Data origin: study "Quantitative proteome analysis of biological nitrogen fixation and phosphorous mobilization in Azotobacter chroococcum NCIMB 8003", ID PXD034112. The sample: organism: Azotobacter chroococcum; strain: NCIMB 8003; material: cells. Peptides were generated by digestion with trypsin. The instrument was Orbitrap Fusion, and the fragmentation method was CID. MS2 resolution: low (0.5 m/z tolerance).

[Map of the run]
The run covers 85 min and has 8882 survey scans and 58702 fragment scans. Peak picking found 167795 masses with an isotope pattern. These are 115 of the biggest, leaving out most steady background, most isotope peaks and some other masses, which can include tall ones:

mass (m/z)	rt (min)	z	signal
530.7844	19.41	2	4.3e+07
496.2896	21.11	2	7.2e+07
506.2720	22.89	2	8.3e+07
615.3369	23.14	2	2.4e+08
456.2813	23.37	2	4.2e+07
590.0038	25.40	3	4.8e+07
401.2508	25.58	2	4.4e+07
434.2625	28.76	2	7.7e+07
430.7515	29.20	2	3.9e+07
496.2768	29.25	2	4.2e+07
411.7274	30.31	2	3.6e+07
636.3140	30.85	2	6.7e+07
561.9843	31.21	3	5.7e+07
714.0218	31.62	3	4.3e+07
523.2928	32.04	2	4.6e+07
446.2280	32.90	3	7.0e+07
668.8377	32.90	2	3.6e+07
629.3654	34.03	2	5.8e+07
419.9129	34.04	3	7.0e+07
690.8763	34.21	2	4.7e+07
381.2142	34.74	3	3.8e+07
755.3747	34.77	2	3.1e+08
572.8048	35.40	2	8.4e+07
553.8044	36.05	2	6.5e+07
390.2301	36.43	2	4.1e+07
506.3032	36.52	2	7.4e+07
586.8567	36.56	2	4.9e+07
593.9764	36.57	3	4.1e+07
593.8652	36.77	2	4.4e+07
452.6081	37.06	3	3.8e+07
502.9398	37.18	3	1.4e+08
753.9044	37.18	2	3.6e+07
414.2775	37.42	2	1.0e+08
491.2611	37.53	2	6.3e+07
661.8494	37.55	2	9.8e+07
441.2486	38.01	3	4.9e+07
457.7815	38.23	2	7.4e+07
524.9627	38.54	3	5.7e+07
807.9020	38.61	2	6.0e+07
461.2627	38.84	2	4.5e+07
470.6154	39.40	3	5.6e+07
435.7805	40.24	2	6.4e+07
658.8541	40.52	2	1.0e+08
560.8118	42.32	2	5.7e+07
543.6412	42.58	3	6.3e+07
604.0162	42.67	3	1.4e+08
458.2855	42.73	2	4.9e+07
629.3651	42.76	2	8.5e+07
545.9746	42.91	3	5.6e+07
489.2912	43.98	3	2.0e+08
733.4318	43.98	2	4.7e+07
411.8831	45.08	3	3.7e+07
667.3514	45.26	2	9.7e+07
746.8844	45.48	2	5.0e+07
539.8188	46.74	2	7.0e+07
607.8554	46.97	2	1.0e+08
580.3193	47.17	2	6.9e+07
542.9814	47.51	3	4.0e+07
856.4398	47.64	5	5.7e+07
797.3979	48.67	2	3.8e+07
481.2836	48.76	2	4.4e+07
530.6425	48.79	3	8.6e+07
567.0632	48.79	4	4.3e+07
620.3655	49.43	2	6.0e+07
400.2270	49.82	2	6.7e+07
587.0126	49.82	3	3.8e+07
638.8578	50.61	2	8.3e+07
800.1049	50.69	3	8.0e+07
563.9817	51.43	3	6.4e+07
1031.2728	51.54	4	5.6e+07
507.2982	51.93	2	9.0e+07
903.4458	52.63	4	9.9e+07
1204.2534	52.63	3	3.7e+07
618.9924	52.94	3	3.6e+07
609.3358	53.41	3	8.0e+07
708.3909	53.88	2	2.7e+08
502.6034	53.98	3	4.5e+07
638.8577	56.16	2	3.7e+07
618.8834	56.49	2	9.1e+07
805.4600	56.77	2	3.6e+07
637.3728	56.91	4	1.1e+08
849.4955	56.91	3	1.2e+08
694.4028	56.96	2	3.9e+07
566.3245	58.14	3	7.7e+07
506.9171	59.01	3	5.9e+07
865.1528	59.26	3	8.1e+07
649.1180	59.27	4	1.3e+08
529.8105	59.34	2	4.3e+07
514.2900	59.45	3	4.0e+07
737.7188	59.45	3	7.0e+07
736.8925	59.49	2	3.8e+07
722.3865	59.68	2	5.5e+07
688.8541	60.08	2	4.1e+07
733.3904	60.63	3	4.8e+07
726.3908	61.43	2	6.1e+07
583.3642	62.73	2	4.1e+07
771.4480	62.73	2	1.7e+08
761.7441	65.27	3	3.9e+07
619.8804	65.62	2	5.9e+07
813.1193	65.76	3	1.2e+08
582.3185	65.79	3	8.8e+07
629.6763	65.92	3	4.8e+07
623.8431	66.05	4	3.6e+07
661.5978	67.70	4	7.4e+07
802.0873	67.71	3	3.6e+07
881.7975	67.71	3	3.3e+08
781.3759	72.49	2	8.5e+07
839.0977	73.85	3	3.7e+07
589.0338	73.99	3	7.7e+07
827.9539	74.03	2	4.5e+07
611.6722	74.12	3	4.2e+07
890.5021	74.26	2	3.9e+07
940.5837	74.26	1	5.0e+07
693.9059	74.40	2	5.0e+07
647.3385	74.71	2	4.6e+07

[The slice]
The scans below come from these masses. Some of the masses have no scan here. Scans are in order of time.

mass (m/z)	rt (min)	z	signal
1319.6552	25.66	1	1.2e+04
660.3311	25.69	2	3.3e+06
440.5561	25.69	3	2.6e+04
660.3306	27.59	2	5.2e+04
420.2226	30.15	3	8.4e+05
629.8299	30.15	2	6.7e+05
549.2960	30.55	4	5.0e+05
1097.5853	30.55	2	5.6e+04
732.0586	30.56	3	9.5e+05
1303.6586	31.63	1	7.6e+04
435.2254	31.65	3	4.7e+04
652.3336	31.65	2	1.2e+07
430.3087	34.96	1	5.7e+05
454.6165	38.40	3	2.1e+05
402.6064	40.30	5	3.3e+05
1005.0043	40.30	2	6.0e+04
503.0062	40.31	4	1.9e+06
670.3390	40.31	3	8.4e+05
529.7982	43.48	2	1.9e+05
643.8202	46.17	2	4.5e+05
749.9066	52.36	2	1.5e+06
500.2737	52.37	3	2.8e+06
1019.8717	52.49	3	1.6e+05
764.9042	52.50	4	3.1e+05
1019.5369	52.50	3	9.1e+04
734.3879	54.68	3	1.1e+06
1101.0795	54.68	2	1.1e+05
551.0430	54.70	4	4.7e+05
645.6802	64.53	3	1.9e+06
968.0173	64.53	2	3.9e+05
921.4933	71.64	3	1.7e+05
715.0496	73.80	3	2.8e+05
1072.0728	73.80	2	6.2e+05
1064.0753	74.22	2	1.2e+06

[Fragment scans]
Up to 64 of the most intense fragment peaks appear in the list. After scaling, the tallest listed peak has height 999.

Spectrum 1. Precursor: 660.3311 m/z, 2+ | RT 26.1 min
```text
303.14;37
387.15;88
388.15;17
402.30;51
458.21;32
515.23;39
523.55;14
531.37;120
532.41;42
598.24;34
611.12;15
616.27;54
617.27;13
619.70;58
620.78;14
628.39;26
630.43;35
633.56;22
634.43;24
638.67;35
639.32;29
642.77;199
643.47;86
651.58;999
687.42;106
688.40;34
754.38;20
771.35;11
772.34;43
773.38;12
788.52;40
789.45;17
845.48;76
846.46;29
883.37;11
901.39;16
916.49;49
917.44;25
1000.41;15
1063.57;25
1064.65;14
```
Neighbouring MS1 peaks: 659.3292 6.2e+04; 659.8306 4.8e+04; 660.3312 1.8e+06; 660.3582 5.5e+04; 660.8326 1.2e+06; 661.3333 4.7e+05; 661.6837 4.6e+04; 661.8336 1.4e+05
Matches:
  QQM[Oxidation]AGTGVEVQR | almost certain
Annotated peaks:
303.14 → y2
387.15 → b3-NH3
388.15 → b3-NH3 iso1
402.30 → y3
458.21 → b4-NH3
515.23 → b5-NH3
531.37 → y4
616.27 → b6-NH3
617.27 → b6-NH3 iso1
630.43 → y5
651.58 → precursor-H2O 2+
687.42 → y6
688.40 → y6 iso1
772.34 → b8-NH3
773.38 → b8-NH3 iso1
788.52 → y7
845.48 → y8
846.46 → y8 iso1
901.39 → b9-NH3
916.49 → y9
917.44 → y9 iso1
1063.57 → y10
1064.65 → y10 iso1

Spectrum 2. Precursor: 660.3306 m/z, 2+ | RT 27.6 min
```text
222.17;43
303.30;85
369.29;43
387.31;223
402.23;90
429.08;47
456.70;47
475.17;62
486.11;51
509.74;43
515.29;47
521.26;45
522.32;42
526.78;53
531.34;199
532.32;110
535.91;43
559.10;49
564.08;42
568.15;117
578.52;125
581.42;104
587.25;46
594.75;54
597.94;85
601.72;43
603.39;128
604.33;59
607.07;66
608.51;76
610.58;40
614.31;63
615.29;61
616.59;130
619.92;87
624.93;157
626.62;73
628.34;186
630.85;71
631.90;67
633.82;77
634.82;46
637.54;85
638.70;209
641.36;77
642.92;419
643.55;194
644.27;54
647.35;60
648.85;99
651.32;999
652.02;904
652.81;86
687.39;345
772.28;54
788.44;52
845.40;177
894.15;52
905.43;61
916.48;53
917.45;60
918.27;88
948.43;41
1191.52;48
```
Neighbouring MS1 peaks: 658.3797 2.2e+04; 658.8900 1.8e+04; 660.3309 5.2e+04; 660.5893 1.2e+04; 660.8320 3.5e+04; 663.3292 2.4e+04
Same precursor as scan 1, but 2 min later. Recurring here: that scan's y2, y3, y4, y6, y7, y8 and y9.
Matches:
  QQM[Oxidation]AGTGVEVQR | almost certain
Annotated peaks:
303.30 → y2
387.31 → b3-NH3
402.23 → y3
475.17 → b4
515.29 → b5-NH3
531.34 → y4
651.32 → precursor-H2O 2+
687.39 → y6
772.28 → b8-NH3
788.44 → y7
845.40 → y8
916.48 → y9
918.27 → b9
1191.52 → y11

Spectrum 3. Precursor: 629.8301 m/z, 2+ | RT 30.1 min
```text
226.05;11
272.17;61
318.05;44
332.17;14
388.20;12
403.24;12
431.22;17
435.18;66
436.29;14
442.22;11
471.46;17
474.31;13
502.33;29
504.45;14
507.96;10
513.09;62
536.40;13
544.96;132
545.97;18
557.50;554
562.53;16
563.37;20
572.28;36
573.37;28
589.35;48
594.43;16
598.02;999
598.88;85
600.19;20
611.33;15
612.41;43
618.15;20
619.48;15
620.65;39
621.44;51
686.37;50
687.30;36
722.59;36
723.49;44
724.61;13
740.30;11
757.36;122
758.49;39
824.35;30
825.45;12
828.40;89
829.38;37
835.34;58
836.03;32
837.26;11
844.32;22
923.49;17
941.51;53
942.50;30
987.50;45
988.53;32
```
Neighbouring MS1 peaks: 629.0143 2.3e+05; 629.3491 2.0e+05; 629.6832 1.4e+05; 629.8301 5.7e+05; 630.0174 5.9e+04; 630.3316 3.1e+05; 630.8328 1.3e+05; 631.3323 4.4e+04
Matches:
  AVM[Oxidation]LAANHYPR | almost certain
Annotated peaks:
272.17 → y2
318.05 → b3
435.18 → y3
436.29 → y3 iso1
502.33 → b5
544.96 → y9 2+
572.28 → y4
686.37 → y5
687.30 → b7
757.36 → y6
758.49 → y6 iso1
824.35 → b8
825.45 → b8 iso1
828.40 → y7
829.38 → y7 iso1
941.51 → y8
942.50 → y8 iso1
987.50 → b9
988.53 → b9 iso1

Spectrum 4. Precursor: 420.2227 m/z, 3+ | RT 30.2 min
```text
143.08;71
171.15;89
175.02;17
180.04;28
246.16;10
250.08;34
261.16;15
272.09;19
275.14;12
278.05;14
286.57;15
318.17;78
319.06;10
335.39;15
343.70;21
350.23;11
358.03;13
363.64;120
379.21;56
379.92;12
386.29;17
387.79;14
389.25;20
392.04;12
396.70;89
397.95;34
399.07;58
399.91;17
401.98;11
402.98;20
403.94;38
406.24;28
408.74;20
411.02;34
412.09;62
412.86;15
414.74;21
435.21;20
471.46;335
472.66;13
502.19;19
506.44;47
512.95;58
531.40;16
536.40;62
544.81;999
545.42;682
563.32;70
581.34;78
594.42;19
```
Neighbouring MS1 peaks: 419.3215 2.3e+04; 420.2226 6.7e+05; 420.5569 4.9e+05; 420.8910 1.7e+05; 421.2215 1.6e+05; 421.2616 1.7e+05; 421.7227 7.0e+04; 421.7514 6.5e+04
Same neutral mass as scan 3, at another charge and at about the same time. Shared peaks include that scan's b3, y3 and y9 2+.
Matches:
  AVM[Oxidation]LAANHYPR | almost certain
Annotated peaks:
143.08 → a2
171.15 → b2
318.17 → b3
343.70 → y5 2+
363.64 → y9 3+
379.21 → y6 2+
396.70 → y10 3+
414.74 → y7 2+
435.21 → y3
471.46 → y8 2+
544.81 → y9 2+

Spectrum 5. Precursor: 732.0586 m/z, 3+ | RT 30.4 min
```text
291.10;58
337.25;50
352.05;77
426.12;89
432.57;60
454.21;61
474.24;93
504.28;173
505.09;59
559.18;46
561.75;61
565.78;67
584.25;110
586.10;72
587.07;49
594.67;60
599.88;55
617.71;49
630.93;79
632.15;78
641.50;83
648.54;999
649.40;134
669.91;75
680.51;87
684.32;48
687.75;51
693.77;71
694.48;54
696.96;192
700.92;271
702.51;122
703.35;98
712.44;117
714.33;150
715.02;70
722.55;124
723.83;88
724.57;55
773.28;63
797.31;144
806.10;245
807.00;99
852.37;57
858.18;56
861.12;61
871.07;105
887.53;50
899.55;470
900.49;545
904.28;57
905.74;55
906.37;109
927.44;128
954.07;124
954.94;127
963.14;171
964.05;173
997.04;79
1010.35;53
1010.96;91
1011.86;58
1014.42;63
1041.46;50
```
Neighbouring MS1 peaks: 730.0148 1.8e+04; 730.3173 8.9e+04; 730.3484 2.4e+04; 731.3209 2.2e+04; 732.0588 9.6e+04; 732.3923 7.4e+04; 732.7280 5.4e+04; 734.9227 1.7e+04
Matches:
  LRNAEGQSAPRDPQAESVIR | almost certain
Annotated peaks:
474.24 → y4
584.25 → b5
641.50 → b6
648.54 → b12 2+
669.91 → y12 2+
696.96 → b13 2+
806.10 → y15 2+
861.12 → b16 2+
899.55 → y8
906.37 → y17 2+
927.44 → b9
954.07 → b18 2+ or y18-H2O 2+
963.14 → y18 2+
1010.96 → b19 2+
1014.42 → y9

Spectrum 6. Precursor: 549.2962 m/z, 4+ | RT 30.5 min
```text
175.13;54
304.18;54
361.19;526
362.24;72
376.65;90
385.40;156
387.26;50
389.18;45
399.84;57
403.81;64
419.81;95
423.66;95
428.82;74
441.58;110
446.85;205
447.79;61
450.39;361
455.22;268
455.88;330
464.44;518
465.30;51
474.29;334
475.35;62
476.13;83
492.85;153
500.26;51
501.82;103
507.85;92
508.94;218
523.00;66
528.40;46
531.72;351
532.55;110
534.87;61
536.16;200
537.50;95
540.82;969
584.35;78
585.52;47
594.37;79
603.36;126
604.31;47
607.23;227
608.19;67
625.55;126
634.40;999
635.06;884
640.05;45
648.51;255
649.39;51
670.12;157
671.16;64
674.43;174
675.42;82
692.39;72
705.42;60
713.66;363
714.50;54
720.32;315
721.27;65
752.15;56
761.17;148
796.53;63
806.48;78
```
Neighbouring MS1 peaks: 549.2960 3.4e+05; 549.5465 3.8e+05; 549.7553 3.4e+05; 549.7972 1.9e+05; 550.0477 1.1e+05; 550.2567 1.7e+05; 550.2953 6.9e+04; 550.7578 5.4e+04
Same neutral mass as scan 5, at another charge and at about the same time. Shared peaks include scan 5's b5, b12 2+, y4 and y12 2+.
Matches:
  LRNAEGQSAPRDPQAESVIR | almost certain
Annotated peaks:
175.13 → y1
385.40 → b7 2+
387.26 → y3
450.39 → y8 2+
455.22 → b4
464.44 → b9 2+
474.29 → y4
475.35 → y4 iso1
476.13 → y13 3+
507.85 → y9 2+ or b14 3+
584.35 → b5
603.36 → y5
604.31 → y5 iso1
625.55 → y11-H2O 2+
634.40 → y11 2+
648.51 → b12 2+
670.12 → y12 2+
674.43 → y6
675.42 → y6 iso1
713.66 → y13 2+
761.17 → b14 2+
796.53 → b15 2+

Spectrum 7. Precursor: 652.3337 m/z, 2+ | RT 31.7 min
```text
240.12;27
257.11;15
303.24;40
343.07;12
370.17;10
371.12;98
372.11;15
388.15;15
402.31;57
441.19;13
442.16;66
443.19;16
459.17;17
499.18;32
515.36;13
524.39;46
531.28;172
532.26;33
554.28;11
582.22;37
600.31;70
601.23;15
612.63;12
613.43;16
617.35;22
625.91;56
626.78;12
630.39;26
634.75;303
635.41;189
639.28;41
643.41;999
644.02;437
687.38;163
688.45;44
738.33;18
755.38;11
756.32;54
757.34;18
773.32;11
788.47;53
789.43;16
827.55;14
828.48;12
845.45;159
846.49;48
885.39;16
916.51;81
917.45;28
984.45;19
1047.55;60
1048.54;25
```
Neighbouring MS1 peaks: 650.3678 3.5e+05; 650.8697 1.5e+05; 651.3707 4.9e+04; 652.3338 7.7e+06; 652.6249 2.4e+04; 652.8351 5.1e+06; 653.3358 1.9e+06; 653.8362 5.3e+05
Compared with scan 2, this peptide measures about 15.99 Da lighter. Recurring here: that scan's y2, y3, y4, y6, y7, y8 and y9.
Matches:
  QQMAGTGVEVQR | almost certain
Annotated peaks:
240.12 → b2-NH3
303.24 → y2
371.12 → b3-NH3
372.11 → b3-NH3 iso1
402.31 → y3
442.16 → b4-NH3
443.19 → b4-NH3 iso1
499.18 → b5-NH3
524.39 → y10 2+
531.28 → y4
532.26 → y4 iso1
600.31 → b6-NH3
601.23 → b6-NH3 iso1
617.35 → b6
630.39 → y5
643.41 → precursor-H2O 2+
687.38 → y6
688.45 → y6 iso1
756.32 → b8-NH3
757.34 → b8-NH3 iso1
788.47 → y7
789.43 → y7 iso1
845.45 → y8
846.49 → y8 iso1
916.51 → y9
917.45 → y9 iso1
1047.55 → y10
1048.54 → y10 iso1

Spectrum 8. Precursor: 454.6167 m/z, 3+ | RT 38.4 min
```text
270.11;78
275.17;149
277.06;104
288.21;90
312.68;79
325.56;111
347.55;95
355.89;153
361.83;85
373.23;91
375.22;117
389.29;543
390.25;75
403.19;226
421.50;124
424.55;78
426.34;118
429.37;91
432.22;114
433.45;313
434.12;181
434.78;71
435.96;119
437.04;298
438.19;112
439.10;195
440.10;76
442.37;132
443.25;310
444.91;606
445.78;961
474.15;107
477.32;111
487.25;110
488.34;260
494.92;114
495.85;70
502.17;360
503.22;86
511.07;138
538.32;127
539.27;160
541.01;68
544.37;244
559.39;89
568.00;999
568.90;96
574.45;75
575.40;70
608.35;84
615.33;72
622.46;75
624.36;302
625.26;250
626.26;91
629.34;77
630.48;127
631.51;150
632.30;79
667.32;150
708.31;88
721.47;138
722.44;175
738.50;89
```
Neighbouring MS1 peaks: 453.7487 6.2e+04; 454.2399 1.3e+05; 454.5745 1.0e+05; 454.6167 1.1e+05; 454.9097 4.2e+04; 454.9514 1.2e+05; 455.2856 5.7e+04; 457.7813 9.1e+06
Matches:
  VKLGQVLFSDKK | almost certain
Annotated peaks:
275.17 → y2
312.68 → y5 2+
443.25 → b8 2+
477.32 → y4
544.37 → b10 2+
568.00 → y10 2+
624.36 → y5
738.50 → b7

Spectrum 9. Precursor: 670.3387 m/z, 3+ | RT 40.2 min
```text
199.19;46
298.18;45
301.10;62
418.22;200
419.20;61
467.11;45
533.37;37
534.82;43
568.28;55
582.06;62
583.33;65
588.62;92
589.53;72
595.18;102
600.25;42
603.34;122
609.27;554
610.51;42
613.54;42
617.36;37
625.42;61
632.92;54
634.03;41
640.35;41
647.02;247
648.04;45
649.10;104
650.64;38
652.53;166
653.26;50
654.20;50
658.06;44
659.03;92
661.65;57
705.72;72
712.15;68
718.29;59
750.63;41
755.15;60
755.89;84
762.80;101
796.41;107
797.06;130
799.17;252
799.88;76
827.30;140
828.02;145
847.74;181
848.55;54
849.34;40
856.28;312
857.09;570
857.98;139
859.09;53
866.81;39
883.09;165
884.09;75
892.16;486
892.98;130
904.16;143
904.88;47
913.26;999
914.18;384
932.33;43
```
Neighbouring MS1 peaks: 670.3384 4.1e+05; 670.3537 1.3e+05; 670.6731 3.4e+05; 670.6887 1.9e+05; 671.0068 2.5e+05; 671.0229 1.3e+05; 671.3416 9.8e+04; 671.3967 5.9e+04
Matches:
  ALLDSSYKFHEAHESFK | almost certain
Annotated peaks:
298.18 → b3
609.27 → y15 3+
718.29 → y6
799.17 → y13 2+
856.28 → y14 2+
904.16 → y15-H2O 2+
913.26 → y15 2+

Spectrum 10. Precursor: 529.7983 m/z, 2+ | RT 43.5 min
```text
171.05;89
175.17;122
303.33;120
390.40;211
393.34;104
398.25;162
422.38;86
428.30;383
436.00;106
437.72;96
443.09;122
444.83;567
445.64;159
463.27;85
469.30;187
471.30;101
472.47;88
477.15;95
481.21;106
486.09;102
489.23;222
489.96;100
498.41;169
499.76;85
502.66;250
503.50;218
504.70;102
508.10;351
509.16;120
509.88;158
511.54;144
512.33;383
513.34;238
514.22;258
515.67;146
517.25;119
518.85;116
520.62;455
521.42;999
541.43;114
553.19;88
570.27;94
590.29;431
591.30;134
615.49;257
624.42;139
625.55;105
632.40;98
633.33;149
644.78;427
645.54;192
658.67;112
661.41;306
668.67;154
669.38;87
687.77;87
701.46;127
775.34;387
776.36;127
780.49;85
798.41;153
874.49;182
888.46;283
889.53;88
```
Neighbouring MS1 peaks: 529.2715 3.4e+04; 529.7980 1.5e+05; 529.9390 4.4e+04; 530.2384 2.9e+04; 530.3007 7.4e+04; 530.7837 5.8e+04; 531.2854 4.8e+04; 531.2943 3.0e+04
Matches:
  VALNATWQR | almost certain
Annotated peaks:
171.05 → b2
175.17 → y1
398.25 → b4
444.83 → y7 2+
469.30 → b5
489.23 → y3
520.62 → precursor-H2O 2+
570.27 → b6
590.29 → y4
591.30 → y4 iso1
661.41 → y5
775.34 → y6
776.36 → y6 iso1
888.46 → y7
889.53 → y7 iso1

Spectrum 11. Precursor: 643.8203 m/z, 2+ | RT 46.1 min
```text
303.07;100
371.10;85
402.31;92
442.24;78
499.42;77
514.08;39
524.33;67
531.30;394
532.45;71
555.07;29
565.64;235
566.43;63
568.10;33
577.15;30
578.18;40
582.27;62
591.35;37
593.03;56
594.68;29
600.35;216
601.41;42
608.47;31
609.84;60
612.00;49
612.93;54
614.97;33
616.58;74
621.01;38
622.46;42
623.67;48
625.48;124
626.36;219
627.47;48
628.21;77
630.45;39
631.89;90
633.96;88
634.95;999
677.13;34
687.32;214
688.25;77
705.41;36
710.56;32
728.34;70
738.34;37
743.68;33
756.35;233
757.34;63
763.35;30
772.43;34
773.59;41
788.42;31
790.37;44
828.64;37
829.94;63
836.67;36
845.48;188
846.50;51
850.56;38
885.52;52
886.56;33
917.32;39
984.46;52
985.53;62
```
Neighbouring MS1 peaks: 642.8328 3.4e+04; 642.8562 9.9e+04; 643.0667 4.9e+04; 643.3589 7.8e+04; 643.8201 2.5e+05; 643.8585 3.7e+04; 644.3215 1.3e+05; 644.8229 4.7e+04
Compared with scan 7, this peptide measures about 17.03 Da lighter. The peaks in common include that scan's y2, y3, y4, y5, y6, y7 and y8. Shifted by that mass: scan 7's b6 to 600.35.
Matches:
  [Gln->pyro-Glu]-QQMAGTGVEVQR | almost certain
Annotated peaks:
303.07 → y2
371.10 → b3
402.31 → y3
442.24 → b4
531.30 → y4
532.45 → y4 iso1
582.27 → b6-H2O
600.35 → b6
601.41 → b6 iso1
630.45 → y5
634.95 → precursor-H2O 2+
687.32 → y6
688.25 → y6 iso1
738.34 → b8-H2O
756.35 → b8
757.34 → b8 iso1
788.42 → y7
845.48 → y8
846.50 → y8 iso1
885.52 → b9
886.56 → b9 iso1
984.46 → b10

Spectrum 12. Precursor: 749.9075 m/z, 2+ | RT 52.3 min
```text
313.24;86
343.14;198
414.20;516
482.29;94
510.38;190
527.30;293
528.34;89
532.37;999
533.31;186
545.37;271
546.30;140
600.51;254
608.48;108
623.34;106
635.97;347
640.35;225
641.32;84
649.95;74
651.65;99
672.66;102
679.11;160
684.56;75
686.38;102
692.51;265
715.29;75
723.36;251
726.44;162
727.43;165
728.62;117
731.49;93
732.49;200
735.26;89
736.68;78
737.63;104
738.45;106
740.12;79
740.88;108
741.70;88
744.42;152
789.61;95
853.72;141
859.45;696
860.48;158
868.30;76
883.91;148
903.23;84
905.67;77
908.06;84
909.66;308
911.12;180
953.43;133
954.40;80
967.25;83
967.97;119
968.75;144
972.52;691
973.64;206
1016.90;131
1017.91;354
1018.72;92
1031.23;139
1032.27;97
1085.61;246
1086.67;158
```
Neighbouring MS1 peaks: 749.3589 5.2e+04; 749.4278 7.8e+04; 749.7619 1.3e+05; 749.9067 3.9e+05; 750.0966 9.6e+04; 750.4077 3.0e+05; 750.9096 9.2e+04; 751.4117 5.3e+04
Matches:
  DINALLDPDAKSAR | almost certain
Annotated peaks:
343.14 → b3
414.20 → b4
527.30 → b5
528.34 → b5 iso1
532.37 → y5
533.31 → y5 iso1
623.34 → b6-NH3
635.97 → y12 2+
640.35 → b6
641.32 → b6 iso1
692.51 → y13 2+
726.44 → y7-H2O
727.43 → a7 or y7-NH3
740.88 → precursor-H2O 2+
744.42 → y7
859.45 → y8
860.48 → y8 iso1
972.52 → y9
973.64 → y9 iso1
1085.61 → y10
1086.67 → y10 iso1

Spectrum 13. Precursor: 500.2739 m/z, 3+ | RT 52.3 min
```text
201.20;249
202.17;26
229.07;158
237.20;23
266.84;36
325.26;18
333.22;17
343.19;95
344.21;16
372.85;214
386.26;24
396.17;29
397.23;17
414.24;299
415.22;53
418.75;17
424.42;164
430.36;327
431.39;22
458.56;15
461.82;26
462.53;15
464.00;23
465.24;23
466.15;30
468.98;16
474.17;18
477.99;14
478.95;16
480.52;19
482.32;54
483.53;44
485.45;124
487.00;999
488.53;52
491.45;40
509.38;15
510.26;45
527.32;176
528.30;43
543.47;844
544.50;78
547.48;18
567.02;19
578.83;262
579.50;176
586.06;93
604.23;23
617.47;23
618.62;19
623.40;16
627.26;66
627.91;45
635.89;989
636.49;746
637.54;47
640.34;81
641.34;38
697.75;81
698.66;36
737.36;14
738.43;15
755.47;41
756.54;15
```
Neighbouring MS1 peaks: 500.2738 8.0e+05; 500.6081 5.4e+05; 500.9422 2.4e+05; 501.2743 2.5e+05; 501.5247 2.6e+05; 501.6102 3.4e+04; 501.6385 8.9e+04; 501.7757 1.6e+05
The same neutral mass as scan 12, at another charge and at about the same time. Recurring here: scan 12's b3, b4, b5, b6 and y12 2+.
Matches:
  DINALLDPDAKSAR | almost certain
Annotated peaks:
201.20 → a2
229.07 → b2
343.19 → b3
372.85 → y7 2+
396.17 → b4-H2O
414.24 → b4
415.22 → b4 iso1
424.42 → y12 3+
430.36 → y8 2+
487.00 → y9 2+
510.26 → b5-NH3
527.32 → b5
528.30 → b5 iso1
543.47 → y10 2+
578.83 → y11 2+
635.89 → y12 2+
640.34 → b6
641.34 → b6 iso1
755.47 → b7
756.54 → b7 iso1

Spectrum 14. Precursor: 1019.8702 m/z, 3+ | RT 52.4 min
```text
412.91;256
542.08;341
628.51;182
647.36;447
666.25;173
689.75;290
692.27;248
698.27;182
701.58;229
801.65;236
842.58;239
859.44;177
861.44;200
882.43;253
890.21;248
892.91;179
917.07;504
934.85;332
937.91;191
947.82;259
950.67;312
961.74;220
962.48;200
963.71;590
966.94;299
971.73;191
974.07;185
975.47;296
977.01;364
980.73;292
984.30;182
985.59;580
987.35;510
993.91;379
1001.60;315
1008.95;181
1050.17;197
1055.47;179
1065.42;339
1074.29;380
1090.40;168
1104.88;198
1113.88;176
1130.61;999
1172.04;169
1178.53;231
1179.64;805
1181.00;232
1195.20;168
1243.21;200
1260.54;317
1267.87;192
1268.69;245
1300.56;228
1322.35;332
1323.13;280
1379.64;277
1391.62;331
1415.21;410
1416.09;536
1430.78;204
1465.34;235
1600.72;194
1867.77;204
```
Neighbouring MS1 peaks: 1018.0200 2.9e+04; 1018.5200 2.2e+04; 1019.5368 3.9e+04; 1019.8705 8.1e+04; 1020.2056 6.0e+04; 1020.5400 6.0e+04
Matches:
  VQADSAELDDKQGVAVYHGDVVITQGTLK as its M+1 isotope | highly likely
Annotated peaks:
647.36 → y6
842.58 → y8-NH3
859.44 → y8
963.71 → b18 2+
1050.17 → b20 2+
1055.47 → y10-H2O or y20-H2O 2+
1130.61 → y11
1178.53 → y22 2+
1243.21 → y23 2+
1267.87 → y12
1300.56 → b12
1322.35 → y25 2+
1379.64 → y26 2+
1415.21 → y27 2+
1430.78 → y13
1600.72 → y15

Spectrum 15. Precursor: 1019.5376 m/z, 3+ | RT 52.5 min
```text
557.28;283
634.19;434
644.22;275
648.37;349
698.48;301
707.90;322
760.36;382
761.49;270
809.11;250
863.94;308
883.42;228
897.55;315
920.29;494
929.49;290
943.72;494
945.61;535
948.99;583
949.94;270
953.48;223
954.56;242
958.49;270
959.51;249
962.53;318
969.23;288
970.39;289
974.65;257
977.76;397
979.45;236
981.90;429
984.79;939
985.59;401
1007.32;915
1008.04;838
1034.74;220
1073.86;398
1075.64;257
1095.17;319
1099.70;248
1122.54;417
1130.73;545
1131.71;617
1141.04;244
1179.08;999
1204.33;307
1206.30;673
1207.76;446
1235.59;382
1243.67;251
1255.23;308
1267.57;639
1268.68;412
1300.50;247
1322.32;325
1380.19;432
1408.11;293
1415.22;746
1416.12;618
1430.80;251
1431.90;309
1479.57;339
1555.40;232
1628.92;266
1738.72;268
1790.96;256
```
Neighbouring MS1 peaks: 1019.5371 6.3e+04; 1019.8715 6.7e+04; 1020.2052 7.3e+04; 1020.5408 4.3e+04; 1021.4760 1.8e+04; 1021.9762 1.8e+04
Matches:
  VQADSAELDDKQGVAVYHGDVVITQGTLK | almost certain
Annotated peaks:
760.36 → y7
920.29 → y26 3+
929.49 → b9
958.49 → y9
1007.32 → y19 2+
1073.86 → y10
1099.70 → b21 2+
1122.54 → y21 2+
1130.73 → y11
1179.08 → y22 2+
1267.57 → y12
1268.68 → y12 iso1
1300.50 → b12
1322.32 → y25 2+
1380.19 → y26 2+
1415.22 → y27 2+
1430.80 → y13
1479.57 → y28 2+

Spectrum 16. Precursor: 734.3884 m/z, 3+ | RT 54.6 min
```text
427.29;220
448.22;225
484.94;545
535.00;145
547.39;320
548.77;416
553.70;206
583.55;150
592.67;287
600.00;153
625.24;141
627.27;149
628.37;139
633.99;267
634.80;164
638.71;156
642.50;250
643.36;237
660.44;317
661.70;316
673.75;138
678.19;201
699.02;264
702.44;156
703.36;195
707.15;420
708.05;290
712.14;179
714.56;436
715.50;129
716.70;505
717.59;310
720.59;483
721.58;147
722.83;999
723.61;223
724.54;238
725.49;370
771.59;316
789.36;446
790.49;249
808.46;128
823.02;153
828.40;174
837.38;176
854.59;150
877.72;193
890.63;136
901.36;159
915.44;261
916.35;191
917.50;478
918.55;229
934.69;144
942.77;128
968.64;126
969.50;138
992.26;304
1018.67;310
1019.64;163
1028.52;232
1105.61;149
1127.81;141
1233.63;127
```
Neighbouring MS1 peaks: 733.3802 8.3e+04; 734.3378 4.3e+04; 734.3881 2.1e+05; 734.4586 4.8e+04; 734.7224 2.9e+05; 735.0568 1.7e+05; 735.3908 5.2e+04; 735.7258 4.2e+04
Matches:
  AFDHRLIDQSTQEIVETAK | almost certain
Annotated peaks:
427.29 → b7 2+
448.22 → y4
484.94 → b8 2+
547.39 → y5
548.77 → b9 2+
592.67 → b10 2+
627.27 → b5
633.99 → b11-H2O 2+
660.44 → y6
707.15 → b12 2+
771.59 → b13 2+
789.36 → y7
790.49 → y7 iso1
877.72 → b15 2+
917.50 → y8
918.55 → y8 iso1
934.69 → y16 2+
968.64 → b8
992.26 → y17 2+
1018.67 → y9
1019.64 → y9 iso1
1105.61 → y10
1233.63 → y11

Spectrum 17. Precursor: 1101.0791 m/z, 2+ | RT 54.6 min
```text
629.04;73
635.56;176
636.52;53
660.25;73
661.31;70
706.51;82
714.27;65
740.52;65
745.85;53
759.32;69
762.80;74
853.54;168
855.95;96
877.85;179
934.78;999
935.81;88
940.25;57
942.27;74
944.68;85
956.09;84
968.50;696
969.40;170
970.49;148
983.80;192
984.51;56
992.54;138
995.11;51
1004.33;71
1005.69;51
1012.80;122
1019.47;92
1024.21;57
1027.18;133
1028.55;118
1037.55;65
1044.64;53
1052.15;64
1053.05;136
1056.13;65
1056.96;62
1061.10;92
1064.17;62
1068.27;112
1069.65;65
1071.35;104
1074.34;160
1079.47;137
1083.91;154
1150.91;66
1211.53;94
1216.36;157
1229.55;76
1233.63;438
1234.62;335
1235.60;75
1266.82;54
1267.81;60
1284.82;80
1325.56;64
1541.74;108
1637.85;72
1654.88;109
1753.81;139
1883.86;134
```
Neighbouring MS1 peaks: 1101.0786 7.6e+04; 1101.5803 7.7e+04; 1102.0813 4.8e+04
Same neutral mass as scan 16, in a different charge state and at about the same time. The peaks in common include that scan's b8, y6, y11 and y16 2+.
Matches:
  AFDHRLIDQSTQEIVETAK | almost certain
Annotated peaks:
660.25 → y6
740.52 → b6
853.54 → b7
934.78 → y16 2+
968.50 → b8
969.40 → b8 iso1
1079.47 → b9-NH3
1233.63 → y11
1234.62 → y11 iso1
1284.82 → b11
1541.74 → b13
1637.85 → b14-NH3
1654.88 → b14
1753.81 → b15

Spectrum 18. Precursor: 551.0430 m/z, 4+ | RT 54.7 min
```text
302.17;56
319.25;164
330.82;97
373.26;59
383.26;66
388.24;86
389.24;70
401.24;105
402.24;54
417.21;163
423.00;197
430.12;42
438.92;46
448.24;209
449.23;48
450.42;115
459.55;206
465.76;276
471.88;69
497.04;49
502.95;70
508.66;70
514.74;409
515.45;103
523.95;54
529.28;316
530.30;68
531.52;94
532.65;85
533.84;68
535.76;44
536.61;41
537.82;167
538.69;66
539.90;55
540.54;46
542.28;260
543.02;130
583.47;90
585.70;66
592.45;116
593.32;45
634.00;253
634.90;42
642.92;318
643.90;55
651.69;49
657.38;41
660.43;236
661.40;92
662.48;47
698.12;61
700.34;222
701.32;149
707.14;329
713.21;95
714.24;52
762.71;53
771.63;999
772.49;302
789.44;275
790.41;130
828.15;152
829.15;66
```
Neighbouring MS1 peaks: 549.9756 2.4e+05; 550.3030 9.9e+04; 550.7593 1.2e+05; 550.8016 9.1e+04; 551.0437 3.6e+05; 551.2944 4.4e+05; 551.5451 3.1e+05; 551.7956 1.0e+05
The same neutral mass as scan 16, in a different charge state and at about the same time. Recurring here: that scan's b10 2+, b12 2+, b13 2+, y4, y6 and y7.
Matches:
  AFDHRLIDQSTQEIVETAK | almost certain
Annotated peaks:
319.25 → y3
330.82 → y6 2+
448.24 → y4
449.23 → y4 iso1
459.55 → y8 2+
514.74 → b13 3+
583.47 → b10-H2O 2+
592.45 → b10 2+
634.00 → b11-H2O 2+
642.92 → b11 2+
660.43 → y6
661.40 → y6 iso1
707.14 → b12 2+
771.63 → b13 2+
789.44 → y7
790.41 → y7 iso1
828.15 → b14 2+

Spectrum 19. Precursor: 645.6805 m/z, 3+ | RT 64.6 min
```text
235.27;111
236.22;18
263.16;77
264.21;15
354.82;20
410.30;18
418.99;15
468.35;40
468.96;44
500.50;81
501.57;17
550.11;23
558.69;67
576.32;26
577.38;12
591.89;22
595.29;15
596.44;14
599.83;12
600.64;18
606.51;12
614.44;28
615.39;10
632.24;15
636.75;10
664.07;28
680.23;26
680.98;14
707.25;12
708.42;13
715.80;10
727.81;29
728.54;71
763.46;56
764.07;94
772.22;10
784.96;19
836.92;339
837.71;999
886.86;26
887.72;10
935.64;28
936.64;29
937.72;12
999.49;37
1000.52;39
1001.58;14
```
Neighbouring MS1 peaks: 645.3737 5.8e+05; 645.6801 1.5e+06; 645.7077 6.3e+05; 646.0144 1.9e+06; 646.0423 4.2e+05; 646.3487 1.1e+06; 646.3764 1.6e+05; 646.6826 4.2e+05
Matches:
  YVFAQDLGADKIYIYR | almost certain
Annotated peaks:
235.27 → a2
263.16 → b2
550.11 → y9 2+
558.69 → y14 3+
614.44 → y4
615.39 → y4 iso1
664.07 → y11 2+
763.46 → y13 2+
836.92 → y14 2+
886.86 → y15 2+

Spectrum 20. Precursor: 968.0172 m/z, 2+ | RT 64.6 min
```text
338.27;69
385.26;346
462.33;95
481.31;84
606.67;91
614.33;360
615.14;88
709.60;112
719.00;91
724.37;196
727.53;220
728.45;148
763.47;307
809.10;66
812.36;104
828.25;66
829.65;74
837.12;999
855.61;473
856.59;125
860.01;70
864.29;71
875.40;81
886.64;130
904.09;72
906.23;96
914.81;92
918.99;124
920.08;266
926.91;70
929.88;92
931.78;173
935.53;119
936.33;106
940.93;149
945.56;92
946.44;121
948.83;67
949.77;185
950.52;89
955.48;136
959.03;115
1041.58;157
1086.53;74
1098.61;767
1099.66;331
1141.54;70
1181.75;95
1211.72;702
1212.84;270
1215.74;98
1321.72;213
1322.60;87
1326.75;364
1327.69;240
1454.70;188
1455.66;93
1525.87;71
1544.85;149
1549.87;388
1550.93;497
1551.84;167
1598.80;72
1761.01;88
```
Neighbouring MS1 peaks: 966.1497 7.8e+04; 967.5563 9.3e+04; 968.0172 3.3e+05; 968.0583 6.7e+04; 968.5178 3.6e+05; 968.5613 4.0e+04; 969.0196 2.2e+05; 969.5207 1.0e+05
Same neutral mass as scan 19, in a different charge state and at about the same time. Recurring here: scan 19's y4, y13 2+, y14 2+ and y15 2+.
Matches:
  YVFAQDLGADKIYIYR | almost certain
Annotated peaks:
338.27 → y2
481.31 → b4
606.67 → y10 2+
614.33 → y4
615.14 → y4 iso1
719.00 → y12-H2O 2+
724.37 → b6
727.53 → y5
763.47 → y13 2+
837.12 → y14 2+
855.61 → y6
856.59 → y6 iso1
886.64 → y15 2+
959.03 → precursor-H2O 2+
1041.58 → y8
1098.61 → y9
1099.66 → y9 iso1
1211.72 → y10
1212.84 → y10 iso1
1321.72 → b12
1322.60 → b12 iso1
1326.75 → y11
1327.69 → y11 iso1
1454.70 → y12
1455.66 → y12 iso1
1525.87 → y13
1761.01 → b15

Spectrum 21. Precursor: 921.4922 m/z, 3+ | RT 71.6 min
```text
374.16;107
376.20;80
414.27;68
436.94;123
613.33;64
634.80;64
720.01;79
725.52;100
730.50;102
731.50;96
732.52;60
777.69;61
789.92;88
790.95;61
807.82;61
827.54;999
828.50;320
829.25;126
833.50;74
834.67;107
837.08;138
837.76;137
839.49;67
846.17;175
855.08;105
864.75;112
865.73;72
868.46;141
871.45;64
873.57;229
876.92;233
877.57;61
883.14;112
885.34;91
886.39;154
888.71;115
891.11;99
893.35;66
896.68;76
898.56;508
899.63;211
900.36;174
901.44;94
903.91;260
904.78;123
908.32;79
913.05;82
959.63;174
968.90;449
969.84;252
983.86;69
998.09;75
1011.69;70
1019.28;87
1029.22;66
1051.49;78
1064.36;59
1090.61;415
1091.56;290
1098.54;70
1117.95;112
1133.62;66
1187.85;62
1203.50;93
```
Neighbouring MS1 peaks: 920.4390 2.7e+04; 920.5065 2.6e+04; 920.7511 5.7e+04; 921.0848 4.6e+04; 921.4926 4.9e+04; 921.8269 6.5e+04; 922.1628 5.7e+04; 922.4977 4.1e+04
Matches:
  AC[Carbamidomethyl]AYLLRELPEFNSSLAPSGQAVIR | highly likely
Annotated peaks:
414.27 → y8 2+
730.50 → y7
827.54 → y8
828.50 → y8 iso1
837.08 → y16 2+
876.92 → b15 2+
898.56 → y9
899.63 → y9 iso1
959.63 → b17-H2O 2+ or b8-H2O
968.90 → b17 2+
1011.69 → y10
1090.61 → b9
1091.56 → b9 iso1
1098.54 → y11
1187.85 → b10

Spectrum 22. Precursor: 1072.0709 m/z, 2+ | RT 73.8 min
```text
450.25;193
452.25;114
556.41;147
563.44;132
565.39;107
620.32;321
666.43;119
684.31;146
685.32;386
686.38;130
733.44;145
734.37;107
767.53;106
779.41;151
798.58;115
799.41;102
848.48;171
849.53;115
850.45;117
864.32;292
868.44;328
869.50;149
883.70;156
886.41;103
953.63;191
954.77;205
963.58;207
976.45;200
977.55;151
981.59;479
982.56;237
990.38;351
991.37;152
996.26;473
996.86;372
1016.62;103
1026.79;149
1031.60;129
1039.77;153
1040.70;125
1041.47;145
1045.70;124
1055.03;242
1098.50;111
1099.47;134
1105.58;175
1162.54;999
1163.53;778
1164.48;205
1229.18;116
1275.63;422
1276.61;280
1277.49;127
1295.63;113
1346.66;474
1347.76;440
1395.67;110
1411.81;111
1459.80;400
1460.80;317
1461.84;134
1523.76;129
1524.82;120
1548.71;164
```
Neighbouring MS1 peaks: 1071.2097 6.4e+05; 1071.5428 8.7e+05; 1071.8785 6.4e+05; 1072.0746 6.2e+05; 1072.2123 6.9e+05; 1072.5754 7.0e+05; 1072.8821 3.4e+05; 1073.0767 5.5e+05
Matches:
  LTDSPAVLAIGEQDLGLQM[Oxidation]R | almost certain
Annotated peaks:
450.25 → y3
563.44 → y4
620.32 → y5
666.43 → b7-H2O
684.31 → b7
733.44 → y6
779.41 → b8-H2O
848.48 → y7
849.53 → y7 iso1
850.45 → b9-H2O
868.44 → b9
869.50 → b9 iso1
963.58 → b10-H2O
976.45 → y8
977.55 → y8 iso1
981.59 → b10
982.56 → b10 iso1
1105.58 → y9
1162.54 → y10
1163.53 → y10 iso1
1275.63 → y11
1276.61 → y11 iso1
1295.63 → b13
1346.66 → y12
1347.76 → y12 iso1
1459.80 → y13
1460.80 → y13 iso1
1523.76 → b15
1524.82 → b15 iso1

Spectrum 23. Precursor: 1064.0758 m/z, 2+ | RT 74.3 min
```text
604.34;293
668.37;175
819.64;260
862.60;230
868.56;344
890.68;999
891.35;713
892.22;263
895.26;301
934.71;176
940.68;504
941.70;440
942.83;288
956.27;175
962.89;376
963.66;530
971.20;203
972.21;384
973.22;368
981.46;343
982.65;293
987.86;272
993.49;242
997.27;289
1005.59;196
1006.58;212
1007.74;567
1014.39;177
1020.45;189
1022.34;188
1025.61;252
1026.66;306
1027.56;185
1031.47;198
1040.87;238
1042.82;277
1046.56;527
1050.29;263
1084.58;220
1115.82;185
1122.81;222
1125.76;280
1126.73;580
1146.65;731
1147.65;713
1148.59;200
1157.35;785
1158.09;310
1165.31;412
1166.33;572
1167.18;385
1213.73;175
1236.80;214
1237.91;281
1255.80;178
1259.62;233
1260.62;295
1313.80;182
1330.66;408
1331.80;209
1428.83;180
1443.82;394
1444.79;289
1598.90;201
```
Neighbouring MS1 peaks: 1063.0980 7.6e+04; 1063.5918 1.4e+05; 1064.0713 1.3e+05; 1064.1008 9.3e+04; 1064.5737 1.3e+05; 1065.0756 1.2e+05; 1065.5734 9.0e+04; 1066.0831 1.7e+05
Against scan 22, the neutral mass is about 15.99 Da lighter. The peaks in common include scan 22's b9 and b10. Shifted by that mass: scan 22's y5 to 604.34, y10 to 1146.65, y11 to 1259.62, y12 to 1330.66, y13 to 1443.82.
Matches:
  LTDSPAVLAIGEQDLGLQMR | highly likely
Annotated peaks:
604.34 → y5
868.56 → b9
963.66 → b10-H2O
981.46 → b10
1007.74 → y19 2+
1020.45 → b11-H2O
1146.65 → y10
1259.62 → y11
1330.66 → y12
1331.80 → y12 iso1
1443.82 → y13
1444.79 → y13 iso1

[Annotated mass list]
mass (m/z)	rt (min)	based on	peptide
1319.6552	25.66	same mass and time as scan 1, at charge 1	QQM[Oxidation]AGTGVEVQR
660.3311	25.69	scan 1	QQM[Oxidation]AGTGVEVQR
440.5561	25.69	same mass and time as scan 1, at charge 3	QQM[Oxidation]AGTGVEVQR
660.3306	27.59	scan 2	QQM[Oxidation]AGTGVEVQR
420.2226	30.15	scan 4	AVM[Oxidation]LAANHYPR
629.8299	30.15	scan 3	AVM[Oxidation]LAANHYPR
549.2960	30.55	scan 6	LRNAEGQSAPRDPQAESVIR
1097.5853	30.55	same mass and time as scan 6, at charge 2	LRNAEGQSAPRDPQAESVIR
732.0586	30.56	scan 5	LRNAEGQSAPRDPQAESVIR
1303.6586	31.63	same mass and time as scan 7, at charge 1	QQMAGTGVEVQR
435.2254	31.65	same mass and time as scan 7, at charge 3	QQMAGTGVEVQR
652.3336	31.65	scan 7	QQMAGTGVEVQR
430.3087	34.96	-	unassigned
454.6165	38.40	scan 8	VKLGQVLFSDKK
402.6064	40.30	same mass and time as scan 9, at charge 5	ALLDSSYKFHEAHESFK
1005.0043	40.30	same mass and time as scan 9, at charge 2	ALLDSSYKFHEAHESFK
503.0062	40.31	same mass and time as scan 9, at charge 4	ALLDSSYKFHEAHESFK
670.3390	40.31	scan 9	ALLDSSYKFHEAHESFK
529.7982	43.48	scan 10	VALNATWQR
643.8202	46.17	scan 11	[Gln->pyro-Glu]-QQMAGTGVEVQR
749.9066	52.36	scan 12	DINALLDPDAKSAR
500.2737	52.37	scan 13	DINALLDPDAKSAR
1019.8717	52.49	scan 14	VQADSAELDDKQGVAVYHGDVVITQGTLK as its M+1 isotope
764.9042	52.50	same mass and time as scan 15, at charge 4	VQADSAELDDKQGVAVYHGDVVITQGTLK
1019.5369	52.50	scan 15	VQADSAELDDKQGVAVYHGDVVITQGTLK
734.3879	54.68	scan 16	AFDHRLIDQSTQEIVETAK
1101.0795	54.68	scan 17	AFDHRLIDQSTQEIVETAK
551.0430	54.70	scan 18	AFDHRLIDQSTQEIVETAK
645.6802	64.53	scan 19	YVFAQDLGADKIYIYR
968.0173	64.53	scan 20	YVFAQDLGADKIYIYR
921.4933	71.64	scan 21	AC[Carbamidomethyl]AYLLRELPEFNSSLAPSGQAVIR
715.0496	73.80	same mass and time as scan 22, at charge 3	LTDSPAVLAIGEQDLGLQM[Oxidation]R
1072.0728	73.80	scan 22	LTDSPAVLAIGEQDLGLQM[Oxidation]R
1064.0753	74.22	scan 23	LTDSPAVLAIGEQDLGLQMR